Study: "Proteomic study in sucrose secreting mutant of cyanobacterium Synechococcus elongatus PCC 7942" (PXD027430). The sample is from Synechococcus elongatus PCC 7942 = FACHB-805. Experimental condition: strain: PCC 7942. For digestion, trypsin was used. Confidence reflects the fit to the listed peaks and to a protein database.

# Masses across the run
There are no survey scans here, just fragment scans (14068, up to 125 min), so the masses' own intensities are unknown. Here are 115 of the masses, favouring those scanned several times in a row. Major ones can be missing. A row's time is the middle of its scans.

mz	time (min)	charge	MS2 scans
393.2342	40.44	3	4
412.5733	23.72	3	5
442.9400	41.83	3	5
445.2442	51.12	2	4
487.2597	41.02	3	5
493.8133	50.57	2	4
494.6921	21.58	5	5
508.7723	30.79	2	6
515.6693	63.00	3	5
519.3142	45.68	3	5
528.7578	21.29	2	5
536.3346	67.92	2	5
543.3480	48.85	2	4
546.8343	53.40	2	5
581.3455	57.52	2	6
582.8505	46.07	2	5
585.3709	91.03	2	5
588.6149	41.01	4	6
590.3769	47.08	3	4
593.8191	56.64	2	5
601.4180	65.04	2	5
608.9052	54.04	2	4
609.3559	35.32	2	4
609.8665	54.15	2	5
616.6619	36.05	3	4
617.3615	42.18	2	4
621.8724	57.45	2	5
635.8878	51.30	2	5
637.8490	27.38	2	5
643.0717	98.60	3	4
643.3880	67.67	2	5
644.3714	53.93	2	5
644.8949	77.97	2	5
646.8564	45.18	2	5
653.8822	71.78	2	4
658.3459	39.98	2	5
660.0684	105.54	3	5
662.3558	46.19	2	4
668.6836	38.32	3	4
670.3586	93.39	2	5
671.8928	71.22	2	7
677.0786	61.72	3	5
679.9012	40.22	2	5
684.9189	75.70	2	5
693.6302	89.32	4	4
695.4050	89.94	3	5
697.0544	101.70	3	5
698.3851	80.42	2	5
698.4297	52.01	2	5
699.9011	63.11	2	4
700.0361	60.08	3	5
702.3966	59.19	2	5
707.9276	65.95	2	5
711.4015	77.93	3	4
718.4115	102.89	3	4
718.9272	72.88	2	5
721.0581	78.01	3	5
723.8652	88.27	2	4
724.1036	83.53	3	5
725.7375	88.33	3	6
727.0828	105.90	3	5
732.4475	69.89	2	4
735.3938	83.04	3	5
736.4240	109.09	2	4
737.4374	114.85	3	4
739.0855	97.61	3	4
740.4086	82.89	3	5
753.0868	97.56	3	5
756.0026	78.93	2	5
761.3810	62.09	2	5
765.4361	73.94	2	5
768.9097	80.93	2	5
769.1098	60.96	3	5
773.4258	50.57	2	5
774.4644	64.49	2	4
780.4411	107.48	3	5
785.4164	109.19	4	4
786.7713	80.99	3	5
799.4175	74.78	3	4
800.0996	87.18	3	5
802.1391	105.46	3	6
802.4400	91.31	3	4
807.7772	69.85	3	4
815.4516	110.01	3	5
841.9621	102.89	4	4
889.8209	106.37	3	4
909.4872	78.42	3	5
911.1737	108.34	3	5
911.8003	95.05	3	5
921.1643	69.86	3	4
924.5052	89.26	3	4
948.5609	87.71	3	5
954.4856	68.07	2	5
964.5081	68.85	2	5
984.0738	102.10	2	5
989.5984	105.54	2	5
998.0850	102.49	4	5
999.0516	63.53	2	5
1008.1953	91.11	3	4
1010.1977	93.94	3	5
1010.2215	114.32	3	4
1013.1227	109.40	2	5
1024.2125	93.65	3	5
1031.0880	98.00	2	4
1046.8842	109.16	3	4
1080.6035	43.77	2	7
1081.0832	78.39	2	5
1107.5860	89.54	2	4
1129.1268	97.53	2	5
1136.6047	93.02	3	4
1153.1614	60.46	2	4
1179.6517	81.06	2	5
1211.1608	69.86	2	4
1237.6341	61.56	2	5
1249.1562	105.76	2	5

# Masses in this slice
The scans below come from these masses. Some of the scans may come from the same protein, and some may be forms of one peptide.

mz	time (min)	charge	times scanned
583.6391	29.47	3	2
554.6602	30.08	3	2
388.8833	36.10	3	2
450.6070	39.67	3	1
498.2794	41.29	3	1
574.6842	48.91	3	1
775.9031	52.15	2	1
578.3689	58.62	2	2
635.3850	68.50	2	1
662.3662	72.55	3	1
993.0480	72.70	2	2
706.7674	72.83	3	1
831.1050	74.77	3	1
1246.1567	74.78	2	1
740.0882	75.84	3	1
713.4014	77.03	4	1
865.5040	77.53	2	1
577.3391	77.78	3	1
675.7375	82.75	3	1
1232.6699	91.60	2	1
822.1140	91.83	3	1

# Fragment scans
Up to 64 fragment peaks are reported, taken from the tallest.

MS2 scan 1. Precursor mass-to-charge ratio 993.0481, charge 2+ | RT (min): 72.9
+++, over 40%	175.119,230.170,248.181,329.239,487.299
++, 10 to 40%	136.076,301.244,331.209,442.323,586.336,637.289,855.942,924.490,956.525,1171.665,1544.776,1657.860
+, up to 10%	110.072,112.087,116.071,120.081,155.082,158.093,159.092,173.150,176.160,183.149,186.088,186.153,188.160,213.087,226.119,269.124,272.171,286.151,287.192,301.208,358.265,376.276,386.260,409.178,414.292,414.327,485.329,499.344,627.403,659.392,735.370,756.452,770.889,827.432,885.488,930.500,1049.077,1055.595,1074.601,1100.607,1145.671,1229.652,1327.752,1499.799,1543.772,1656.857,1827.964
Annotation: Imm-R-NH3 (112.087), y1-NH3 (158.093), y1 (175.119), internal GQ (186.088), tag ion (230.170), y2-NH3 (286.151), a1 (301.244), b1 (329.239), a2 (414.327), b2 (442.323), y4 (487.299), b3 (499.344), b4 (627.403), y14-NH3^2 (735.370), b5 (756.452), b6 (885.488), y9 (930.500), b7 (956.525), b8 (1055.595), y11 (1100.607), y12 (1229.652), y15 (1543.772), y15 isotope (1544.776), y16 (1656.857), y16 isotope (1657.860)
Proposed peptide: [+229.1629]-VIGQEEAVSAVADAIQR
Estimated confidence: high
From: Chaperone protein ClpB 1 (clpB1, P53533)

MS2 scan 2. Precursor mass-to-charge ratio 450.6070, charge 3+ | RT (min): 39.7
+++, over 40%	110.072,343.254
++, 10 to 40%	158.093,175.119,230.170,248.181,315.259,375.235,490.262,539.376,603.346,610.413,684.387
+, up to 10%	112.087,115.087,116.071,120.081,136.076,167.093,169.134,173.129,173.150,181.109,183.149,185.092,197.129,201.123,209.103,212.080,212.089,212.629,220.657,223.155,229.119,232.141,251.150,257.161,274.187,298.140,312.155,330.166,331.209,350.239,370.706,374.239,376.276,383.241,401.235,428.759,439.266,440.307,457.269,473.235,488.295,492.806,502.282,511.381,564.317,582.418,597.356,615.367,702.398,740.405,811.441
Annotation: Imm-H (110.072), Imm-R-NH3 (112.087), y1-NH3 (158.093), internal PV-CO (169.134), internal TV-CO (173.129), y1 (175.119), internal AH-CO (181.109), internal PV (197.129), internal TV (201.123), internal AH (209.103), internal HL-CO (223.155), internal LD (229.119), tag ion (230.170), internal HL (251.150), y2-NH3 (257.161), y2 (274.187), internal LDT-H2O (312.155), a1 (315.259), internal LDT (330.166), b1 (343.254), y6^2 (370.706), b5^2 (374.239), y3 (375.235), b2 (440.307), y4-NH3 (473.235), b7^2 (488.295), y4 (490.262), a3 (511.381), b3 (539.376), a4 (582.418), y5 (603.346), b4 (610.413), y6 (740.405), y7 (811.441)
Proposed peptide: [+229.1629]-LPVAHLDTVR
Estimated confidence: high
From: Processing protease (Synpcc7942_1986, Q31LQ3)

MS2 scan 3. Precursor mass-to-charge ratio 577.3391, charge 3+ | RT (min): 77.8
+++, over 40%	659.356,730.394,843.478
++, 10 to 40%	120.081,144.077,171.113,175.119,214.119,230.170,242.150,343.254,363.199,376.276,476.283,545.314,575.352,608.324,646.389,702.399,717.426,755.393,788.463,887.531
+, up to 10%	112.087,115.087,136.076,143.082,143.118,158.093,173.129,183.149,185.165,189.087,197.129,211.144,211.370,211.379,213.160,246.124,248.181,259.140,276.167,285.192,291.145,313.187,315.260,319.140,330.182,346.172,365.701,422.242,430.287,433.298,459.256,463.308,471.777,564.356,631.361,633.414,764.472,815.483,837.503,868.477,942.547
Annotation: Imm-R-NH3 (112.087), internal AA-CO (115.087), internal AA (143.082), internal VA-CO (143.118), y1-NH3 (158.093), internal VA (171.113), y1 (175.119), internal LV-CO (185.165), internal ST (189.087), internal LV (213.160), internal AAA (214.119), tag ion (230.170), internal VAA (242.150), y2-NH3 (259.140), y2 (276.167), internal VAAA (313.187), a1 (315.260), b1 (343.254), y3-NH3 (346.172), y3 (363.199), b2 (430.287), y4-NH3 (459.256), y4 (476.283), b3 (545.314), y5 (575.352), a4 (631.361), y6 (646.389), b4 (659.356), a5 (702.399), y7 (717.426), b5 (730.394), y8 (788.463), a6 (815.483), b6 (843.478), y9 (887.531), b7 (942.547)
Proposed peptide: [+229.1629]-ISDNALVAAAVLSTR
Estimated confidence: high
From: Chaperone protein ClpB 1 (clpB1, P53533)

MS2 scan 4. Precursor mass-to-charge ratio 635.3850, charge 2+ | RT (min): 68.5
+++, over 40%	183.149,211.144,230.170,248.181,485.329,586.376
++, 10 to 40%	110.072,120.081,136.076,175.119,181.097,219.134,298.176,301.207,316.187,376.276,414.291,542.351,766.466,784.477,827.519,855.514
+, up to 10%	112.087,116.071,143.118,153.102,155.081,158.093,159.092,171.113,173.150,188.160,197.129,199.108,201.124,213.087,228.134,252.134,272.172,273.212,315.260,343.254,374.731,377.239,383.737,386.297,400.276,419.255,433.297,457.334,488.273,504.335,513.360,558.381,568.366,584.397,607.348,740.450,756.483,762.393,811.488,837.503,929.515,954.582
Annotation: y2-H2O (201.124), y2 (219.134), tag ion (230.170), a1 (273.212), y3-H2O (298.176), b1 (301.207), y3 (316.187), a2 (386.297), b2 (414.291), a3 (457.334), b3 (485.329), a4 (558.381), b4-H2O (568.366), b4 (586.376), a6 (756.483), b6-H2O (766.466), b6 (784.477), a7 (827.519), b7-H2O (837.503), b7 (855.514), b8 (954.582)
Proposed peptide: [+229.1629]-AIATPTAVPLS
Estimated confidence: high
From: Chaperone protein ClpB 1 (clpB1, P53533)

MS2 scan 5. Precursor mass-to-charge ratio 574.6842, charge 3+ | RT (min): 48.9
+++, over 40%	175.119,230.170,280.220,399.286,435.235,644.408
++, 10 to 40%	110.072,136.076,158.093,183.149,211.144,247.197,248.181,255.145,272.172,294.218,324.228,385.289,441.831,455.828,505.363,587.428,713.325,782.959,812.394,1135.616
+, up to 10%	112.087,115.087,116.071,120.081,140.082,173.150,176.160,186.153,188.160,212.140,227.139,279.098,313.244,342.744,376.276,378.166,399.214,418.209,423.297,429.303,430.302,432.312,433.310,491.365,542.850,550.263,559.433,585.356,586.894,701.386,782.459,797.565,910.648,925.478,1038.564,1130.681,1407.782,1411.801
Annotation: Imm-R-NH3 (112.087), Imm-Y (136.076), y1-NH3 (158.093), y1 (175.119), internal PL-CO (183.149), internal PL (211.144), tag ion (230.170), y2-NH3 (255.145), y2 (272.172), internal YD (279.098), b1^2 (294.218), internal PLI (324.228), b2^2 (342.744), internal VYD (378.166), b3^2 (399.286), y3-NH3 (418.209), internal PLIV (423.297), y3 (435.235), b4^2 (455.828), b5^2 (505.363), y4 (550.263), a1 (559.433), b6^2 (586.894), b1 (587.428), b7^2 (644.408), internal PLIVYD (701.386), y5 (713.325), b3 (797.565), y6 (812.394), b4 (910.648), y7 (925.478), y8 (1038.564), y9 (1135.616)
Proposed peptide: [+229.1629]-K[+229.1629]PLIVYDYPR
Estimated confidence: high
From: Asparagine--tRNA ligase (asnS, Q31Q07)

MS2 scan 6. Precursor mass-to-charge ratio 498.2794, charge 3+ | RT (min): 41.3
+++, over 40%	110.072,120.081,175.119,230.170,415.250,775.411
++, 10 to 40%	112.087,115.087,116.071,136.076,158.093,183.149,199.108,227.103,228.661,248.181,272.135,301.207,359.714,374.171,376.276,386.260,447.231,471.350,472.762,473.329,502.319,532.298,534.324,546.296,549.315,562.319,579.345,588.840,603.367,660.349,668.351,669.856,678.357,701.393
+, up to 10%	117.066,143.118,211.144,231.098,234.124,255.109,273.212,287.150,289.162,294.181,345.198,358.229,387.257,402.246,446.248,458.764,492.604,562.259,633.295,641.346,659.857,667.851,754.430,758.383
Annotation: Imm-R-NH3 (112.087), Imm-F (120.081), y1-NH3 (158.093), y1 (175.119), internal PE-CO (199.108), internal PE (227.103), tag ion (230.170), y2-NH3 (272.135), a1 (273.212), y2 (289.162), b1 (301.207), b4^2 (359.714), internal PEF (374.171), a2 (387.257), y3 (402.246), b2 (415.250), b6^2 (472.762), p-NH3^3 (492.604), a3 (534.324), b7^2 (546.296), y4 (549.315), b3 (562.319), b9^2 (659.857), y5-H2O (660.349), y5 (678.357), b4-NH3 (701.393), y6-NH3 (758.383), y6 (775.411)
Proposed peptide: [+229.1629]-ANFRPEFLNR
Estimated confidence: high
From: Chaperone protein ClpB 1 (clpB1, P53533)

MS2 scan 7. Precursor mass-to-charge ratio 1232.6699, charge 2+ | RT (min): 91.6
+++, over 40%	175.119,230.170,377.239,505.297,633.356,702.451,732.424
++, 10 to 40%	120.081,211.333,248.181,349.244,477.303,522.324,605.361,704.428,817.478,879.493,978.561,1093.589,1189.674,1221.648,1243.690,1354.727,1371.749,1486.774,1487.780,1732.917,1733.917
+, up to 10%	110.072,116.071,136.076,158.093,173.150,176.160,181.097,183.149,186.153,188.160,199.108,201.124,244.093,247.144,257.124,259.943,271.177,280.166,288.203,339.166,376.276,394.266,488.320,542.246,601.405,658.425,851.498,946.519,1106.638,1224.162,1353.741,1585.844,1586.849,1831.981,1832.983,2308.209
Annotation: Imm-F (120.081), y1-NH3 (158.093), y1 (175.119), internal PT-H2O (181.097), internal PT (199.108), internal TV (201.124), tag ion (230.170), internal DQ (244.093), internal VF (247.144), internal QQ (257.124), y2-NH3 (271.177), y2 (288.203), a1 (349.244), b1 (377.239), a2 (477.303), y4 (488.320), b2 (505.297), internal PTVED (542.246), y5 (601.405), a3 (605.361), b3 (633.356), y6 (702.451), a4 (704.428), b4 (732.424), y7 (817.478), a5 (851.498), b5 (879.493), y8 (946.519), b6 (978.561), b7 (1093.589), b8 (1221.648), p-NH3^2 (1224.162), y11 (1243.690), y12-H2O (1353.741), y12-NH3 (1354.727), y12 (1371.749), y13 (1486.774), y13 isotope (1487.780), y14 (1585.844), y14 isotope (1586.849), y15 (1732.917), y15 isotope (1733.917), y16 (1831.981), y16 isotope (1832.983)
Proposed peptide: [+229.1629]-FQQVFVDQPTVEDTISILR
Estimated confidence: high
From: Chaperone protein ClpB 1 (clpB1, P53533)

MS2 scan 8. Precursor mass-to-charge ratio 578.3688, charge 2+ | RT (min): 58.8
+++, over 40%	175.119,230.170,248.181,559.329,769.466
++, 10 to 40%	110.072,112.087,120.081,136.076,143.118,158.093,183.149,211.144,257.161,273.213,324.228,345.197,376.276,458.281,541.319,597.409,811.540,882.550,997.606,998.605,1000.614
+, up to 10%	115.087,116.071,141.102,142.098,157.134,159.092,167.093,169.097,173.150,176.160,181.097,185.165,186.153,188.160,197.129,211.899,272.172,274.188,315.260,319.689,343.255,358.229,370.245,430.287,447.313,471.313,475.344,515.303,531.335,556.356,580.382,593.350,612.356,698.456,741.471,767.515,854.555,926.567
Annotation: Imm-R-NH3 (112.087), y1-NH3 (158.093), y1 (175.119), internal PL-CO (183.149), internal PL (211.144), tag ion (230.170), y2-NH3 (257.161), y2 (274.188), internal PLI (324.228), b1 (345.197), y3-NH3 (370.245), a2 (430.287), b2 (458.281), a3 (531.335), b3-H2O (541.319), b3 (559.329), y5-NH3 (580.382), y5 (597.409), y6 (698.456), a5 (741.471), b5 (769.466), y7 (811.540), a6 (854.555), b6 (882.550)
Proposed peptide: [+229.1629]-DLTPLIVR
Estimated confidence: high
From: Orotate phosphoribosyltransferase (pyrE, Q31JZ7)

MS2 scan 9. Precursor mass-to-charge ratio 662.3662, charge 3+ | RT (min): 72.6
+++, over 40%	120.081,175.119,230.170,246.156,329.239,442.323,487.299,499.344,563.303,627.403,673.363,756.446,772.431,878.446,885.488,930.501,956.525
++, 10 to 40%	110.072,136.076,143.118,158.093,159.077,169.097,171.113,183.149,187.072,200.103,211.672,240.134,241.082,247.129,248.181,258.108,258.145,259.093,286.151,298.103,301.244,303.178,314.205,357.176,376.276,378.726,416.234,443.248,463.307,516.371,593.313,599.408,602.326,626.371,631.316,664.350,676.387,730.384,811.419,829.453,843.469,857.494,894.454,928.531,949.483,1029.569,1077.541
Same neutral mass as scan 1, in a different charge state and at about the same time. Recurring here: that scan's b3, b4, b5, b6, b7, y1, y4 and y9.
Annotation: internal IG-CO (143.118), y1-NH3 (158.093), internal SA (159.077), internal IG (171.113), y1 (175.119), internal AD (187.072), tag ion (230.170), internal AVS-H2O (240.134), internal EE-H2O (241.082), internal QE (258.108), internal AVS (258.145), internal EE (259.093), y2-NH3 (286.151), a1 (301.244), y2 (303.178), b1 (329.239), internal AVAD (357.176), b2 (442.323), y4 (487.299), b3 (499.344), a4 (599.408), y5 (602.326), b4 (627.403), y6 (673.363), b5 (756.446), y7 (772.431), y8 (843.469), a6 (857.494), b6 (885.488), a7 (928.531), y9 (930.501), b7 (956.525), y10 (1029.569)
Proposed peptide: [+229.1629]-VIGQEEAVSAVADAIQR
Estimated confidence: high
From: Chaperone protein ClpB 1 (clpB1, P53533)

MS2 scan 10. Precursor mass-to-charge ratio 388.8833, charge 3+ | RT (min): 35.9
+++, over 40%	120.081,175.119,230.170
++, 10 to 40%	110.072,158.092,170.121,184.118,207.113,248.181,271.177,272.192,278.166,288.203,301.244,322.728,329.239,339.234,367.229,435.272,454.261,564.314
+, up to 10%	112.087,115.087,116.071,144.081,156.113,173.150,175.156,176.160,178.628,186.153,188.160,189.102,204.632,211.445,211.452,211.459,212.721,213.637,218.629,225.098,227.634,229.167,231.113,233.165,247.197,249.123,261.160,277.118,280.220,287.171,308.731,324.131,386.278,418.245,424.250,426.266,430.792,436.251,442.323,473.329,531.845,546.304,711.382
Annotation: Imm-H (110.072), Imm-R-NH3 (112.087), Imm-F (120.081), y1-NH3 (158.092), y1 (175.119), b1^2 (184.118), b2-H2O^2 (218.629), b2^2 (227.634), tag ion (230.170), internal FL-CO (233.165), internal FE-CO (249.123), internal FL (261.160), y2-NH3 (271.177), internal FE (277.118), y2 (288.203), a1 (339.234), b1 (367.229), y3-NH3 (418.245), a2 (426.266), y3 (435.272), b2-H2O (436.251), b2 (454.261), y4-H2O (546.304), y4 (564.314), y5 (711.382)
Proposed peptide: [+229.1629]-HSFEFLR
Estimated confidence: high
From: Asparagine--tRNA ligase (asnS, Q31Q07)

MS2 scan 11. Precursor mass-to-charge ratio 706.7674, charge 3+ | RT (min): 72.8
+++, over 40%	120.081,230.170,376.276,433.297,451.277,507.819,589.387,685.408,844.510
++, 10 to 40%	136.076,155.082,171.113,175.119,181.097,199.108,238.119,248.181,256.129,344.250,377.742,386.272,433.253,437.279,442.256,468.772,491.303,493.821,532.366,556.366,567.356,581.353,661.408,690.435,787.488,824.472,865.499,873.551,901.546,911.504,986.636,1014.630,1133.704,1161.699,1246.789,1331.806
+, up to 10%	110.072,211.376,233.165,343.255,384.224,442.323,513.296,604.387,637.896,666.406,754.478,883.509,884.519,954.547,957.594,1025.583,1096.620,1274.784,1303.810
Annotation: Imm-F (120.081), internal GP (155.082), internal LG (171.113), internal PT-H2O (181.097), internal PT (199.108), tag ion (230.170), internal GPT-H2O (238.119), internal GPT (256.129), y1 (376.276), b5^2 (377.742), b1 (386.272), y2 (433.297), b6^2 (451.277), b7^2 (507.819), y3 (532.366), b8^2 (581.353), y4 (589.387), b9^2 (637.896), b10^2 (666.406), y5 (690.435), b5 (754.478), y6 (787.488), y7 (844.510), a6 (873.551), b6-NH3 (884.519), b6 (901.546), y8 (957.594), a7 (986.636), b7 (1014.630), a8 (1133.704), b8 (1161.699), a9 (1246.789), b9 (1274.784), a10 (1303.810), b10 (1331.806)
Proposed peptide: [+229.1629]-RPIASFIFLGPTGVGK[+229.1629]
Estimated confidence: high
From: Chaperone protein ClpB 1 (clpB1, P53533)
Likely co-fragmented peptide: [+229.1629]-IVNEPTAAALSYGLDK[+229.1629] (3+, m/z 707.41): b2 (442.323), y2 (491.303), b3 (556.366), y3 (604.387), y4 (661.408), b4 (685.408), y5 (824.472), b6 (883.509), y6 (911.504), b7 (954.547), b8 (1025.583), b9 (1096.620)

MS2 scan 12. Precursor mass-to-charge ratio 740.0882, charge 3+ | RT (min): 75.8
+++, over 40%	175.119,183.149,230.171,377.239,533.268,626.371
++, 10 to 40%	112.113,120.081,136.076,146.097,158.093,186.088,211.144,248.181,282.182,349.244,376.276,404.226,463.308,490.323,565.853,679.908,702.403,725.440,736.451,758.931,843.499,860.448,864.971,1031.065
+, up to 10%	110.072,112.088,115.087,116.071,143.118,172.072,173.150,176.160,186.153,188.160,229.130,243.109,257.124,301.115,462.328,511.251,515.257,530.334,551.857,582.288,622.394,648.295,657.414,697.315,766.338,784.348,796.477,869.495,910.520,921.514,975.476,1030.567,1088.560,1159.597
Annotation: Imm-R-NH3 (112.088), Imm-F (120.081), y1-NH3 (158.093), y1 (175.119), internal LP-CO (183.149), internal LP (211.144), y2-NH3 (229.130), tag ion (230.171), a1 (349.244), b1 (377.239), y4 (404.226), a2 (462.328), b2 (490.323), y5-H2O (515.257), b5^2 (530.334), y5 (533.268), b6^2 (565.853), b7^2 (622.394), y6 (648.295), internal DK[+229.1629]AI (657.414), b8^2 (679.908), b4 (702.403), b9^2 (736.451), y12^2 (758.931), b11^2 (843.499), y8 (860.448), y14^2 (864.971), internal PDK[+229.1629]AID (869.495), y15^2 (921.514), y9 (975.476), y10 (1088.560), y11 (1159.597)
Proposed peptide: [+229.1629]-FLPDK[+229.1629]AIDLVDESAAR
Estimated confidence: high
From: Chaperone protein ClpB 1 (clpB1, P53533)

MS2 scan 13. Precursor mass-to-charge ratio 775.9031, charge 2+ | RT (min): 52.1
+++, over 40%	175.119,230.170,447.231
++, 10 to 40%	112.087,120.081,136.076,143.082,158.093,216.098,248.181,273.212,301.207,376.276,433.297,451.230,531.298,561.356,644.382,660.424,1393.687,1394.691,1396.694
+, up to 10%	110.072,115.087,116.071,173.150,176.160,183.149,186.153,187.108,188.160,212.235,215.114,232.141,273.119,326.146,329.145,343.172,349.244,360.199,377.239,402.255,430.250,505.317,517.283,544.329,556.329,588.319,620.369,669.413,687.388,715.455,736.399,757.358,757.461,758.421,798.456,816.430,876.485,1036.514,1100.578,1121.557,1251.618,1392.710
Annotation: Imm-R-NH3 (112.087), Imm-F (120.081), y1-NH3 (158.093), y1 (175.119), tag ion (230.170), a1 (273.212), b1 (301.207), a2 (402.255), b2 (430.250), y3 (451.230), b3 (531.298), b4 (644.382), b5 (757.461), b8 (1100.578), y9 (1121.557)
Proposed peptide: [+229.1629]-AETILNNDFER
Estimated confidence: high
From: Asparagine--tRNA ligase (asnS, Q31Q07)

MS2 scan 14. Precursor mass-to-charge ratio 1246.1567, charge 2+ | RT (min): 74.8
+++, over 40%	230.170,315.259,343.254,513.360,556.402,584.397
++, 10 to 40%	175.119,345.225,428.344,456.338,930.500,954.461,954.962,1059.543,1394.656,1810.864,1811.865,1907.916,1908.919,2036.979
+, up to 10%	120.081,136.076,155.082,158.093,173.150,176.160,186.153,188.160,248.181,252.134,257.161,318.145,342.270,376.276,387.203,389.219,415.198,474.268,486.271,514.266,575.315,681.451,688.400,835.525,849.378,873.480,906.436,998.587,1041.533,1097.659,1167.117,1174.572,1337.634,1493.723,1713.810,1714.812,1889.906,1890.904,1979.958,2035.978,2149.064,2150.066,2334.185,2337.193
Annotation: Imm-Y (136.076), internal PG (155.082), y1-NH3 (158.093), y1 (175.119), tag ion (230.170), internal PPG (252.134), y2-NH3 (257.161), a1 (315.259), internal PGY (318.145), b1 (343.254), y3 (345.225), internal PPGY (415.198), a2 (428.344), b2 (456.338), y4 (474.268), b3 (513.360), internal PPGYV (514.266), a4 (556.402), y5 (575.315), b4 (584.397), b5 (681.451), y6 (688.400), b7 (835.525), y8 (873.480), y9 (930.500), y18^2 (954.461), y18^2 isotope (954.962), b8 (998.587), y10-H2O (1041.533), y10 (1059.543), b9 (1097.659), y11 (1174.572), y12 (1337.634), y13 (1394.656), y14 (1493.723), y16 (1713.810), y16 isotope (1714.812), y17 (1810.864), y17 isotope (1811.865), y18-H2O (1889.906), y18-NH3 (1890.904), y18 (1907.916), y18 isotope (1908.919), y20 (2035.978), y20 isotope (2036.979), y21 (2149.064), y21 isotope (2150.066)
Proposed peptide: [+229.1629]-LIGAPPGYVGYDEGGQLTEAVR
Estimated confidence: high
From: Chaperone protein ClpB 1 (clpB1, P53533)

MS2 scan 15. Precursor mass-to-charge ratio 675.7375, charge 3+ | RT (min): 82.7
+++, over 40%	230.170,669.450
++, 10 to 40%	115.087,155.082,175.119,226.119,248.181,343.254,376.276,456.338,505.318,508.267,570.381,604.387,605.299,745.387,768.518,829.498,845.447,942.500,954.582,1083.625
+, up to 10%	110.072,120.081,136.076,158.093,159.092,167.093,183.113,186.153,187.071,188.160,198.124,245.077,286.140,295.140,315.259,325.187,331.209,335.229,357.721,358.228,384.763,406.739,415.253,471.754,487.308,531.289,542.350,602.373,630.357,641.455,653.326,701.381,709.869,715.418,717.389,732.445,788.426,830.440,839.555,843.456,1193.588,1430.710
Annotation: internal AD (187.071), internal PQ-CO (198.124), internal PQ (226.119), tag ion (230.170), internal DE (245.077), internal VAD (286.140), a1 (315.259), internal PQV (325.187), b1 (343.254), y4-H2O^2 (357.721), y1 (376.276), y5-NH3^2 (406.739), y5^2 (415.253), b2 (456.338), y2-H2O (487.308), y2 (505.318), b3 (570.381), y3 (604.387), a4 (641.455), b4 (669.450), y4-NH3 (715.418), y4 (732.445), b5 (768.518), y5 (829.498), b6 (839.555), b7 (954.582), b8 (1083.625)
Proposed peptide: [+229.1629]-LINVVADELPQVEK[+229.1629]
Estimated confidence: high
From: Cytochrome c oxidase subunit Va (Synpcc7942_1950, Q31LT9)

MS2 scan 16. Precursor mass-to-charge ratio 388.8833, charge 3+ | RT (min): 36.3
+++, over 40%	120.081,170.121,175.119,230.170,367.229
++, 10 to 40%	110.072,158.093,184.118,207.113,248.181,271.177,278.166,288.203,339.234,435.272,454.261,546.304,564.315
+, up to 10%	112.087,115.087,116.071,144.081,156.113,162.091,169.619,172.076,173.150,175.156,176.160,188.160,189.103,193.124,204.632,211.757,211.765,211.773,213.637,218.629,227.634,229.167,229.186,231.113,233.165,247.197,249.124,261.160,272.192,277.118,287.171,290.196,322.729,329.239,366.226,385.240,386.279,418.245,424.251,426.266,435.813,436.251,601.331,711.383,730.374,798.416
Same precursor as scan 10 and at about the same time. The peaks in common include that scan's b1^2, b2, b2^2, y1, y2, y3, y4 and y5.
Annotation: Imm-H (110.072), Imm-R-NH3 (112.087), Imm-F (120.081), y1-NH3 (158.093), y1 (175.119), b1^2 (184.118), b2-H2O^2 (218.629), b2^2 (227.634), tag ion (230.170), internal FL-CO (233.165), internal FE-CO (249.124), internal FL (261.160), y2-NH3 (271.177), internal FE (277.118), y2 (288.203), a1 (339.234), b1 (367.229), y3-NH3 (418.245), a2 (426.266), y3 (435.272), b2-H2O (436.251), b2 (454.261), y4-H2O (546.304), y4 (564.315), b3 (601.331), y5 (711.383), b4 (730.374), y6 (798.416)
Proposed peptide: [+229.1629]-HSFEFLR
Estimated confidence: high
From: Asparagine--tRNA ligase (asnS, Q31Q07)

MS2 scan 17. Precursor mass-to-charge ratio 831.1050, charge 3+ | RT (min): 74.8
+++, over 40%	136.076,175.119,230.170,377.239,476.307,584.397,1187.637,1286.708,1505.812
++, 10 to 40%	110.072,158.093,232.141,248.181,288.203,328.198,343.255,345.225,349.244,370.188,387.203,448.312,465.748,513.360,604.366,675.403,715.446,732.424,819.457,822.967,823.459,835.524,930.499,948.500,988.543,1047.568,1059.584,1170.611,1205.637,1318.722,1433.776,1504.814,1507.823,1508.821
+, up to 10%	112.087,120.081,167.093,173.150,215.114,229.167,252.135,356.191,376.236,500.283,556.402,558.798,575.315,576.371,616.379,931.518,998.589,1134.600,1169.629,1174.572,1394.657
The same neutral mass as scan 14, at another charge and at about the same time. Recurring here: that scan's b7, b8, y1, y3, y5, y9, y11 and y13.
Annotation: Imm-R-NH3 (112.087), Imm-Y (136.076), y1-NH3 (158.093), y1 (175.119), tag ion (230.170), internal PPG (252.135), y3-NH3 (328.198), b1 (343.255), y3 (345.225), internal GGQL (356.191), b3 (513.360), a4 (556.402), y5 (575.315), b4 (584.397), b7 (835.524), y9 (930.499), b8 (998.589), y11 (1174.572), y13 (1394.657)
Proposed peptide: [+229.1629]-LIGAPPGYVGYDEGGQLTEAVR
Estimated confidence: high
From: Chaperone protein ClpB 1 (clpB1, P53533)
Likely co-fragmented peptide: [+229.1629]-FVQAGSEVSALLGR (2+, m/z 831.97): y2 (232.141), b2 (476.307), b3 (604.366), y6 (616.379), b4 (675.403), y7 (715.446), b5 (732.424), b6 (819.457), y9 (931.518), b7 (948.500), y10 (988.543), b8 (1047.568), y11 (1059.584), b9 (1134.600), y12 (1187.637), b10 (1205.637), y13 (1286.708), b11 (1318.722)

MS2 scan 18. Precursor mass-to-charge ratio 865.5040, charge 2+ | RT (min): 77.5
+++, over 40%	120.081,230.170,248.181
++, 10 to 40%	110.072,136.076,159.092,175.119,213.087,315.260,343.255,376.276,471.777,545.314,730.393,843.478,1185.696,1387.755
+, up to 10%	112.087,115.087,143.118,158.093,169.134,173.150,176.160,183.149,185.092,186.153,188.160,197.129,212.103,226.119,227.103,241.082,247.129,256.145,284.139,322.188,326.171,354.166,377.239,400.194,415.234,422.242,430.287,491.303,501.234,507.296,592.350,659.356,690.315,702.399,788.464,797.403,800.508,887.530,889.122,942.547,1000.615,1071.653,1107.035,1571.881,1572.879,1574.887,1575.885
Same neutral mass as scan 3, at another charge and at about the same time. The peaks in common include that scan's b3, b4, b5, b6, b7, y1, y8 and y9.
Annotation: Imm-R-NH3 (112.087), y1-NH3 (158.093), y1 (175.119), tag ion (230.170), a1 (315.260), b1 (343.255), b2 (430.287), b3 (545.314), b4 (659.356), a5 (702.399), b5 (730.393), y8 (788.464), b6 (843.478), y9 (887.530), b7 (942.547), y10 (1000.615), y11 (1071.653), y12 (1185.696), y14 (1387.755)
Proposed peptide: [+229.1629]-ISDNALVAAAVLSTR
Estimated confidence: high
From: Chaperone protein ClpB 1 (clpB1, P53533)

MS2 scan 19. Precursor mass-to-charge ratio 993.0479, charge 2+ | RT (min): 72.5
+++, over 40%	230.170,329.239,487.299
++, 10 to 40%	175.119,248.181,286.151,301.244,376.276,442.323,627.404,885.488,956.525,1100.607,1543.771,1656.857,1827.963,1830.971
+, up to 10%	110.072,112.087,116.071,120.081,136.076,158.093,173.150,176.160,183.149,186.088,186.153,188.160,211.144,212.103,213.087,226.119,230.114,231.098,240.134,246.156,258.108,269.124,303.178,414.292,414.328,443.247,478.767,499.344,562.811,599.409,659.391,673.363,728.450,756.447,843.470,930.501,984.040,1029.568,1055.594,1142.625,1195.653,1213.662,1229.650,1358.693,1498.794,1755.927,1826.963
The same precursor as scan 1 and at about the same time. Recurring here: that scan's b8, y1, y4, y9, y11, y12, y15 and y16.
Annotation: Imm-R-NH3 (112.087), y1-NH3 (158.093), y1 (175.119), internal GQ (186.088), internal QE-CO (230.114), tag ion (230.170), internal QE (258.108), y2-NH3 (286.151), a1 (301.244), y2 (303.178), b1 (329.239), a2 (414.328), b2 (442.323), y4 (487.299), b3 (499.344), a4 (599.409), b4 (627.404), y6 (673.363), a5 (728.450), b5 (756.447), y8 (843.470), b6 (885.488), y9 (930.501), b7 (956.525), p-H2O^2 (984.040), y10 (1029.568), b8 (1055.594), y11 (1100.607), b9 (1142.625), b10-H2O (1195.653), b10 (1213.662), y12 (1229.650), y13 (1358.693), b13 (1498.794), y15 (1543.771), y16 (1656.857)
Proposed peptide: [+229.1629]-VIGQEEAVSAVADAIQR
Estimated confidence: high
From: Chaperone protein ClpB 1 (clpB1, P53533)

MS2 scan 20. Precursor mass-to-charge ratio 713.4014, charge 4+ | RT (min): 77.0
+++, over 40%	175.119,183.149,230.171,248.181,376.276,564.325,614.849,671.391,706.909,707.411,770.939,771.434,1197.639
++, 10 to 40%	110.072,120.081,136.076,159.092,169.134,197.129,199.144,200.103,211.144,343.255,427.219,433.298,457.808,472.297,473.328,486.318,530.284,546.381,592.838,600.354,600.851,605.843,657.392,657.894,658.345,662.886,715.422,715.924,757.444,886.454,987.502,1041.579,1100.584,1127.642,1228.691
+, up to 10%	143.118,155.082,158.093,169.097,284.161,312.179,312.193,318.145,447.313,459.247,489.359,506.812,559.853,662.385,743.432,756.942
Annotation: Imm-H (110.072), Imm-F (120.081), Imm-Y (136.076), internal GP (155.082), y1-NH3 (158.093), internal PV-CO (169.134), y1 (175.119), internal LP-CO (183.149), internal PV (197.129), internal AQ (200.103), internal LP (211.144), tag ion (230.171), y2 (312.179), internal PLT (312.193), internal GPY (318.145), internal PLTD (427.219), y3 (459.247), b7^2 (506.812), y4 (530.284), b8^2 (564.325), b9-H2O^2 (605.843), b9^2 (614.849), y5 (658.345), b10-H2O^2 (662.385), b10-H2O^2 isotope (662.886), b10^2 (671.391), b11^2 (706.909), b11^2 isotope (707.411), b12^2 (770.939), y6 (771.434), y7 (886.454), y8 (987.502), y9 (1100.584), b8 (1127.642), y10 (1197.639), b9 (1228.691)
Proposed peptide: [+229.1629]-RPVLGPYDTIAQLPLTDLQAFHR
Estimated confidence: high
From: Processing protease (Synpcc7942_1986, Q31LQ3)

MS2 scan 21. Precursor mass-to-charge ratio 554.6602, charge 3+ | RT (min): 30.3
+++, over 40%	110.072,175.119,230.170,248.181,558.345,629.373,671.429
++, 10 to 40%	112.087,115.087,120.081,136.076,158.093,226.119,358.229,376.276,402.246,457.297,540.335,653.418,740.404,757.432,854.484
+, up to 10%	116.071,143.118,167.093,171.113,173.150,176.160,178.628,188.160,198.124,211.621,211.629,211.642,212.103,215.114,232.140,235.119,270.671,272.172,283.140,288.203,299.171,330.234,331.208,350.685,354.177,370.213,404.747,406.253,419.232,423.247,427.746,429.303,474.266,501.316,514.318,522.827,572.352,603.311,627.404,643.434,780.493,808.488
Annotation: Imm-H (110.072), Imm-R-NH3 (112.087), internal AV-CO (143.118), y1-NH3 (158.093), internal AV (171.113), y1 (175.119), internal PQ-CO (198.124), y2-NH3 (215.114), internal PQ (226.119), tag ion (230.170), y2 (232.140), internal HP (235.119), internal PQG (283.140), internal GAVA (299.171), a1 (330.234), y3 (331.208), internal PQGA (354.177), b1 (358.229), y4 (402.246), b5^2 (404.747), y9-NH3^2 (419.232), y9^2 (427.746), a2 (429.303), b2 (457.297), y5 (501.316), b3-H2O (540.335), b3 (558.345), y6 (572.352), y7 (629.373), a4 (643.434), b4-H2O (653.418), b4 (671.429), y8-NH3 (740.404), y8 (757.432), a5 (780.493), b5 (808.488), y9 (854.484)
Proposed peptide: [+229.1629]-QVTLHPQGAVAVGR
Estimated confidence: high
From: Orotate phosphoribosyltransferase (pyrE, Q31JZ7)

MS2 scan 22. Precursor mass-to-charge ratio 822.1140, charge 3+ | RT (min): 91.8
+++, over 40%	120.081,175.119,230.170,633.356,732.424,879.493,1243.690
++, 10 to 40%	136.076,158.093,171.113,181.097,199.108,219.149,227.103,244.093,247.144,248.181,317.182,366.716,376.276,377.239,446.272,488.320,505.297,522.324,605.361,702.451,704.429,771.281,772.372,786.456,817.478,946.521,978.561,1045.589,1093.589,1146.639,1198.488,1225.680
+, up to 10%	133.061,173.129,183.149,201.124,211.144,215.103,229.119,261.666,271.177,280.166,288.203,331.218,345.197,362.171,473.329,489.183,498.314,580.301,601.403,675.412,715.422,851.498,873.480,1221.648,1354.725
The same neutral mass as scan 7, at another charge and at about the same time. Recurring here: scan 7's y1, y2, y4, y5, y6, y7, y8 and y11.
Annotation: Imm-F (120.081), y1-NH3 (158.093), internal PT-CO (171.113), internal TV-CO (173.129), y1 (175.119), internal PT-H2O (181.097), internal PT (199.108), internal TV (201.124), internal VD (215.103), internal VF-CO (219.149), internal VE (229.119), tag ion (230.170), internal DQ (244.093), internal VF (247.144), y2-NH3 (271.177), y2 (288.203), internal FVD (362.171), b1 (377.239), y4 (488.320), b2 (505.297), y5 (601.403), a3 (605.361), b3 (633.356), y6 (702.451), a4 (704.429), b4 (732.424), y7 (817.478), a5 (851.498), b5 (879.493), y8 (946.521), b6 (978.561), y9 (1045.589), b7 (1093.589), y10 (1146.639), b8 (1221.648), y11-H2O (1225.680), y11 (1243.690), y12-NH3 (1354.725)
Proposed peptide: [+229.1629]-FQQVFVDQPTVEDTISILR
Estimated confidence: high
From: Chaperone protein ClpB 1 (clpB1, P53533)

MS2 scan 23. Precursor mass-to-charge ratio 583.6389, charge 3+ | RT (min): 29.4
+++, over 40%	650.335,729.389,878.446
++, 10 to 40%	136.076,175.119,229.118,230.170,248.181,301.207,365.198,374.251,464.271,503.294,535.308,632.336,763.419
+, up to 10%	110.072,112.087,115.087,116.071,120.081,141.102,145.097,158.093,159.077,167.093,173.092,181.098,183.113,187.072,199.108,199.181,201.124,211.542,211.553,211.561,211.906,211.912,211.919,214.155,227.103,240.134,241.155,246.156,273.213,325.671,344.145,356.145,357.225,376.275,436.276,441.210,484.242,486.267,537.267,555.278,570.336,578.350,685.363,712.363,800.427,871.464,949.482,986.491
Annotation: none
Proposed peptide: not identified

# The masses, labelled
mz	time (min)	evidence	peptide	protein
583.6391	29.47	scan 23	unknown	-
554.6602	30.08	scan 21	[+229.1629]-QVTLHPQGAVAVGR	pyrE
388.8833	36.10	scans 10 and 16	[+229.1629]-HSFEFLR	asnS
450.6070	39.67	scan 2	[+229.1629]-LPVAHLDTVR	Processing protease (Q31LQ3)
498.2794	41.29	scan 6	[+229.1629]-ANFRPEFLNR	clpB1
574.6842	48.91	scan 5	[+229.1629]-K[+229.1629]PLIVYDYPR	asnS
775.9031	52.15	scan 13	[+229.1629]-AETILNNDFER	asnS
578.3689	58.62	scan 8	[+229.1629]-DLTPLIVR	pyrE
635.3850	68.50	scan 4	[+229.1629]-AIATPTAVPLS	clpB1
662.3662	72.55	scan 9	[+229.1629]-VIGQEEAVSAVADAIQR	clpB1
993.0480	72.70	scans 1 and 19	[+229.1629]-VIGQEEAVSAVADAIQR	clpB1
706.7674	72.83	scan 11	[+229.1629]-RPIASFIFLGPTGVGK[+229.1629]	clpB1
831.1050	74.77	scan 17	[+229.1629]-LIGAPPGYVGYDEGGQLTEAVR	clpB1
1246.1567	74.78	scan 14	[+229.1629]-LIGAPPGYVGYDEGGQLTEAVR	clpB1
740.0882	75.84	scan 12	[+229.1629]-FLPDK[+229.1629]AIDLVDESAAR	clpB1
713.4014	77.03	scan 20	[+229.1629]-RPVLGPYDTIAQLPLTDLQAFHR	Processing protease (Q31LQ3)
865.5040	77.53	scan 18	[+229.1629]-ISDNALVAAAVLSTR	clpB1
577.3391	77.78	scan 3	[+229.1629]-ISDNALVAAAVLSTR	clpB1
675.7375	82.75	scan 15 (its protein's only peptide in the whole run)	[+229.1629]-LINVVADELPQVEK[+229.1629]	Cytochrome c oxidase subunit Va (Q31LT9) (rests on one peptide)
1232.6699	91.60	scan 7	[+229.1629]-FQQVFVDQPTVEDTISILR	clpB1
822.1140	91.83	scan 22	[+229.1629]-FQQVFVDQPTVEDTISILR	clpB1

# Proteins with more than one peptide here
- Scans 1, 3, 4, 6, 7, 9, 11, 12, 14, 17, 18, 19 and 22: 8 peptides of Chaperone protein ClpB 1 (clpB1, P53533). These scans cover residues 335-353, 367-381, 387-402, 576-592, 602-617, 652-673, 754-763 and 864-874 of its 874 residues.
- Scans 2 and 20: 2 peptides of Processing protease (Synpcc7942_1986, Q31LQ3). These scans cover residues 180-202 and 334-343 of its 440 residues.
- Scans 5, 10, 13 and 16: 3 peptides of Asparagine--tRNA ligase (asnS, Q31Q07). These scans cover residues 113-119, 296-306 and 348-357 of its 462 residues.
- Scans 8 and 21: 2 peptides of Orotate phosphoribosyltransferase (pyrE, Q31JZ7). These scans cover residues 52-65 and 102-109 of its 202 residues.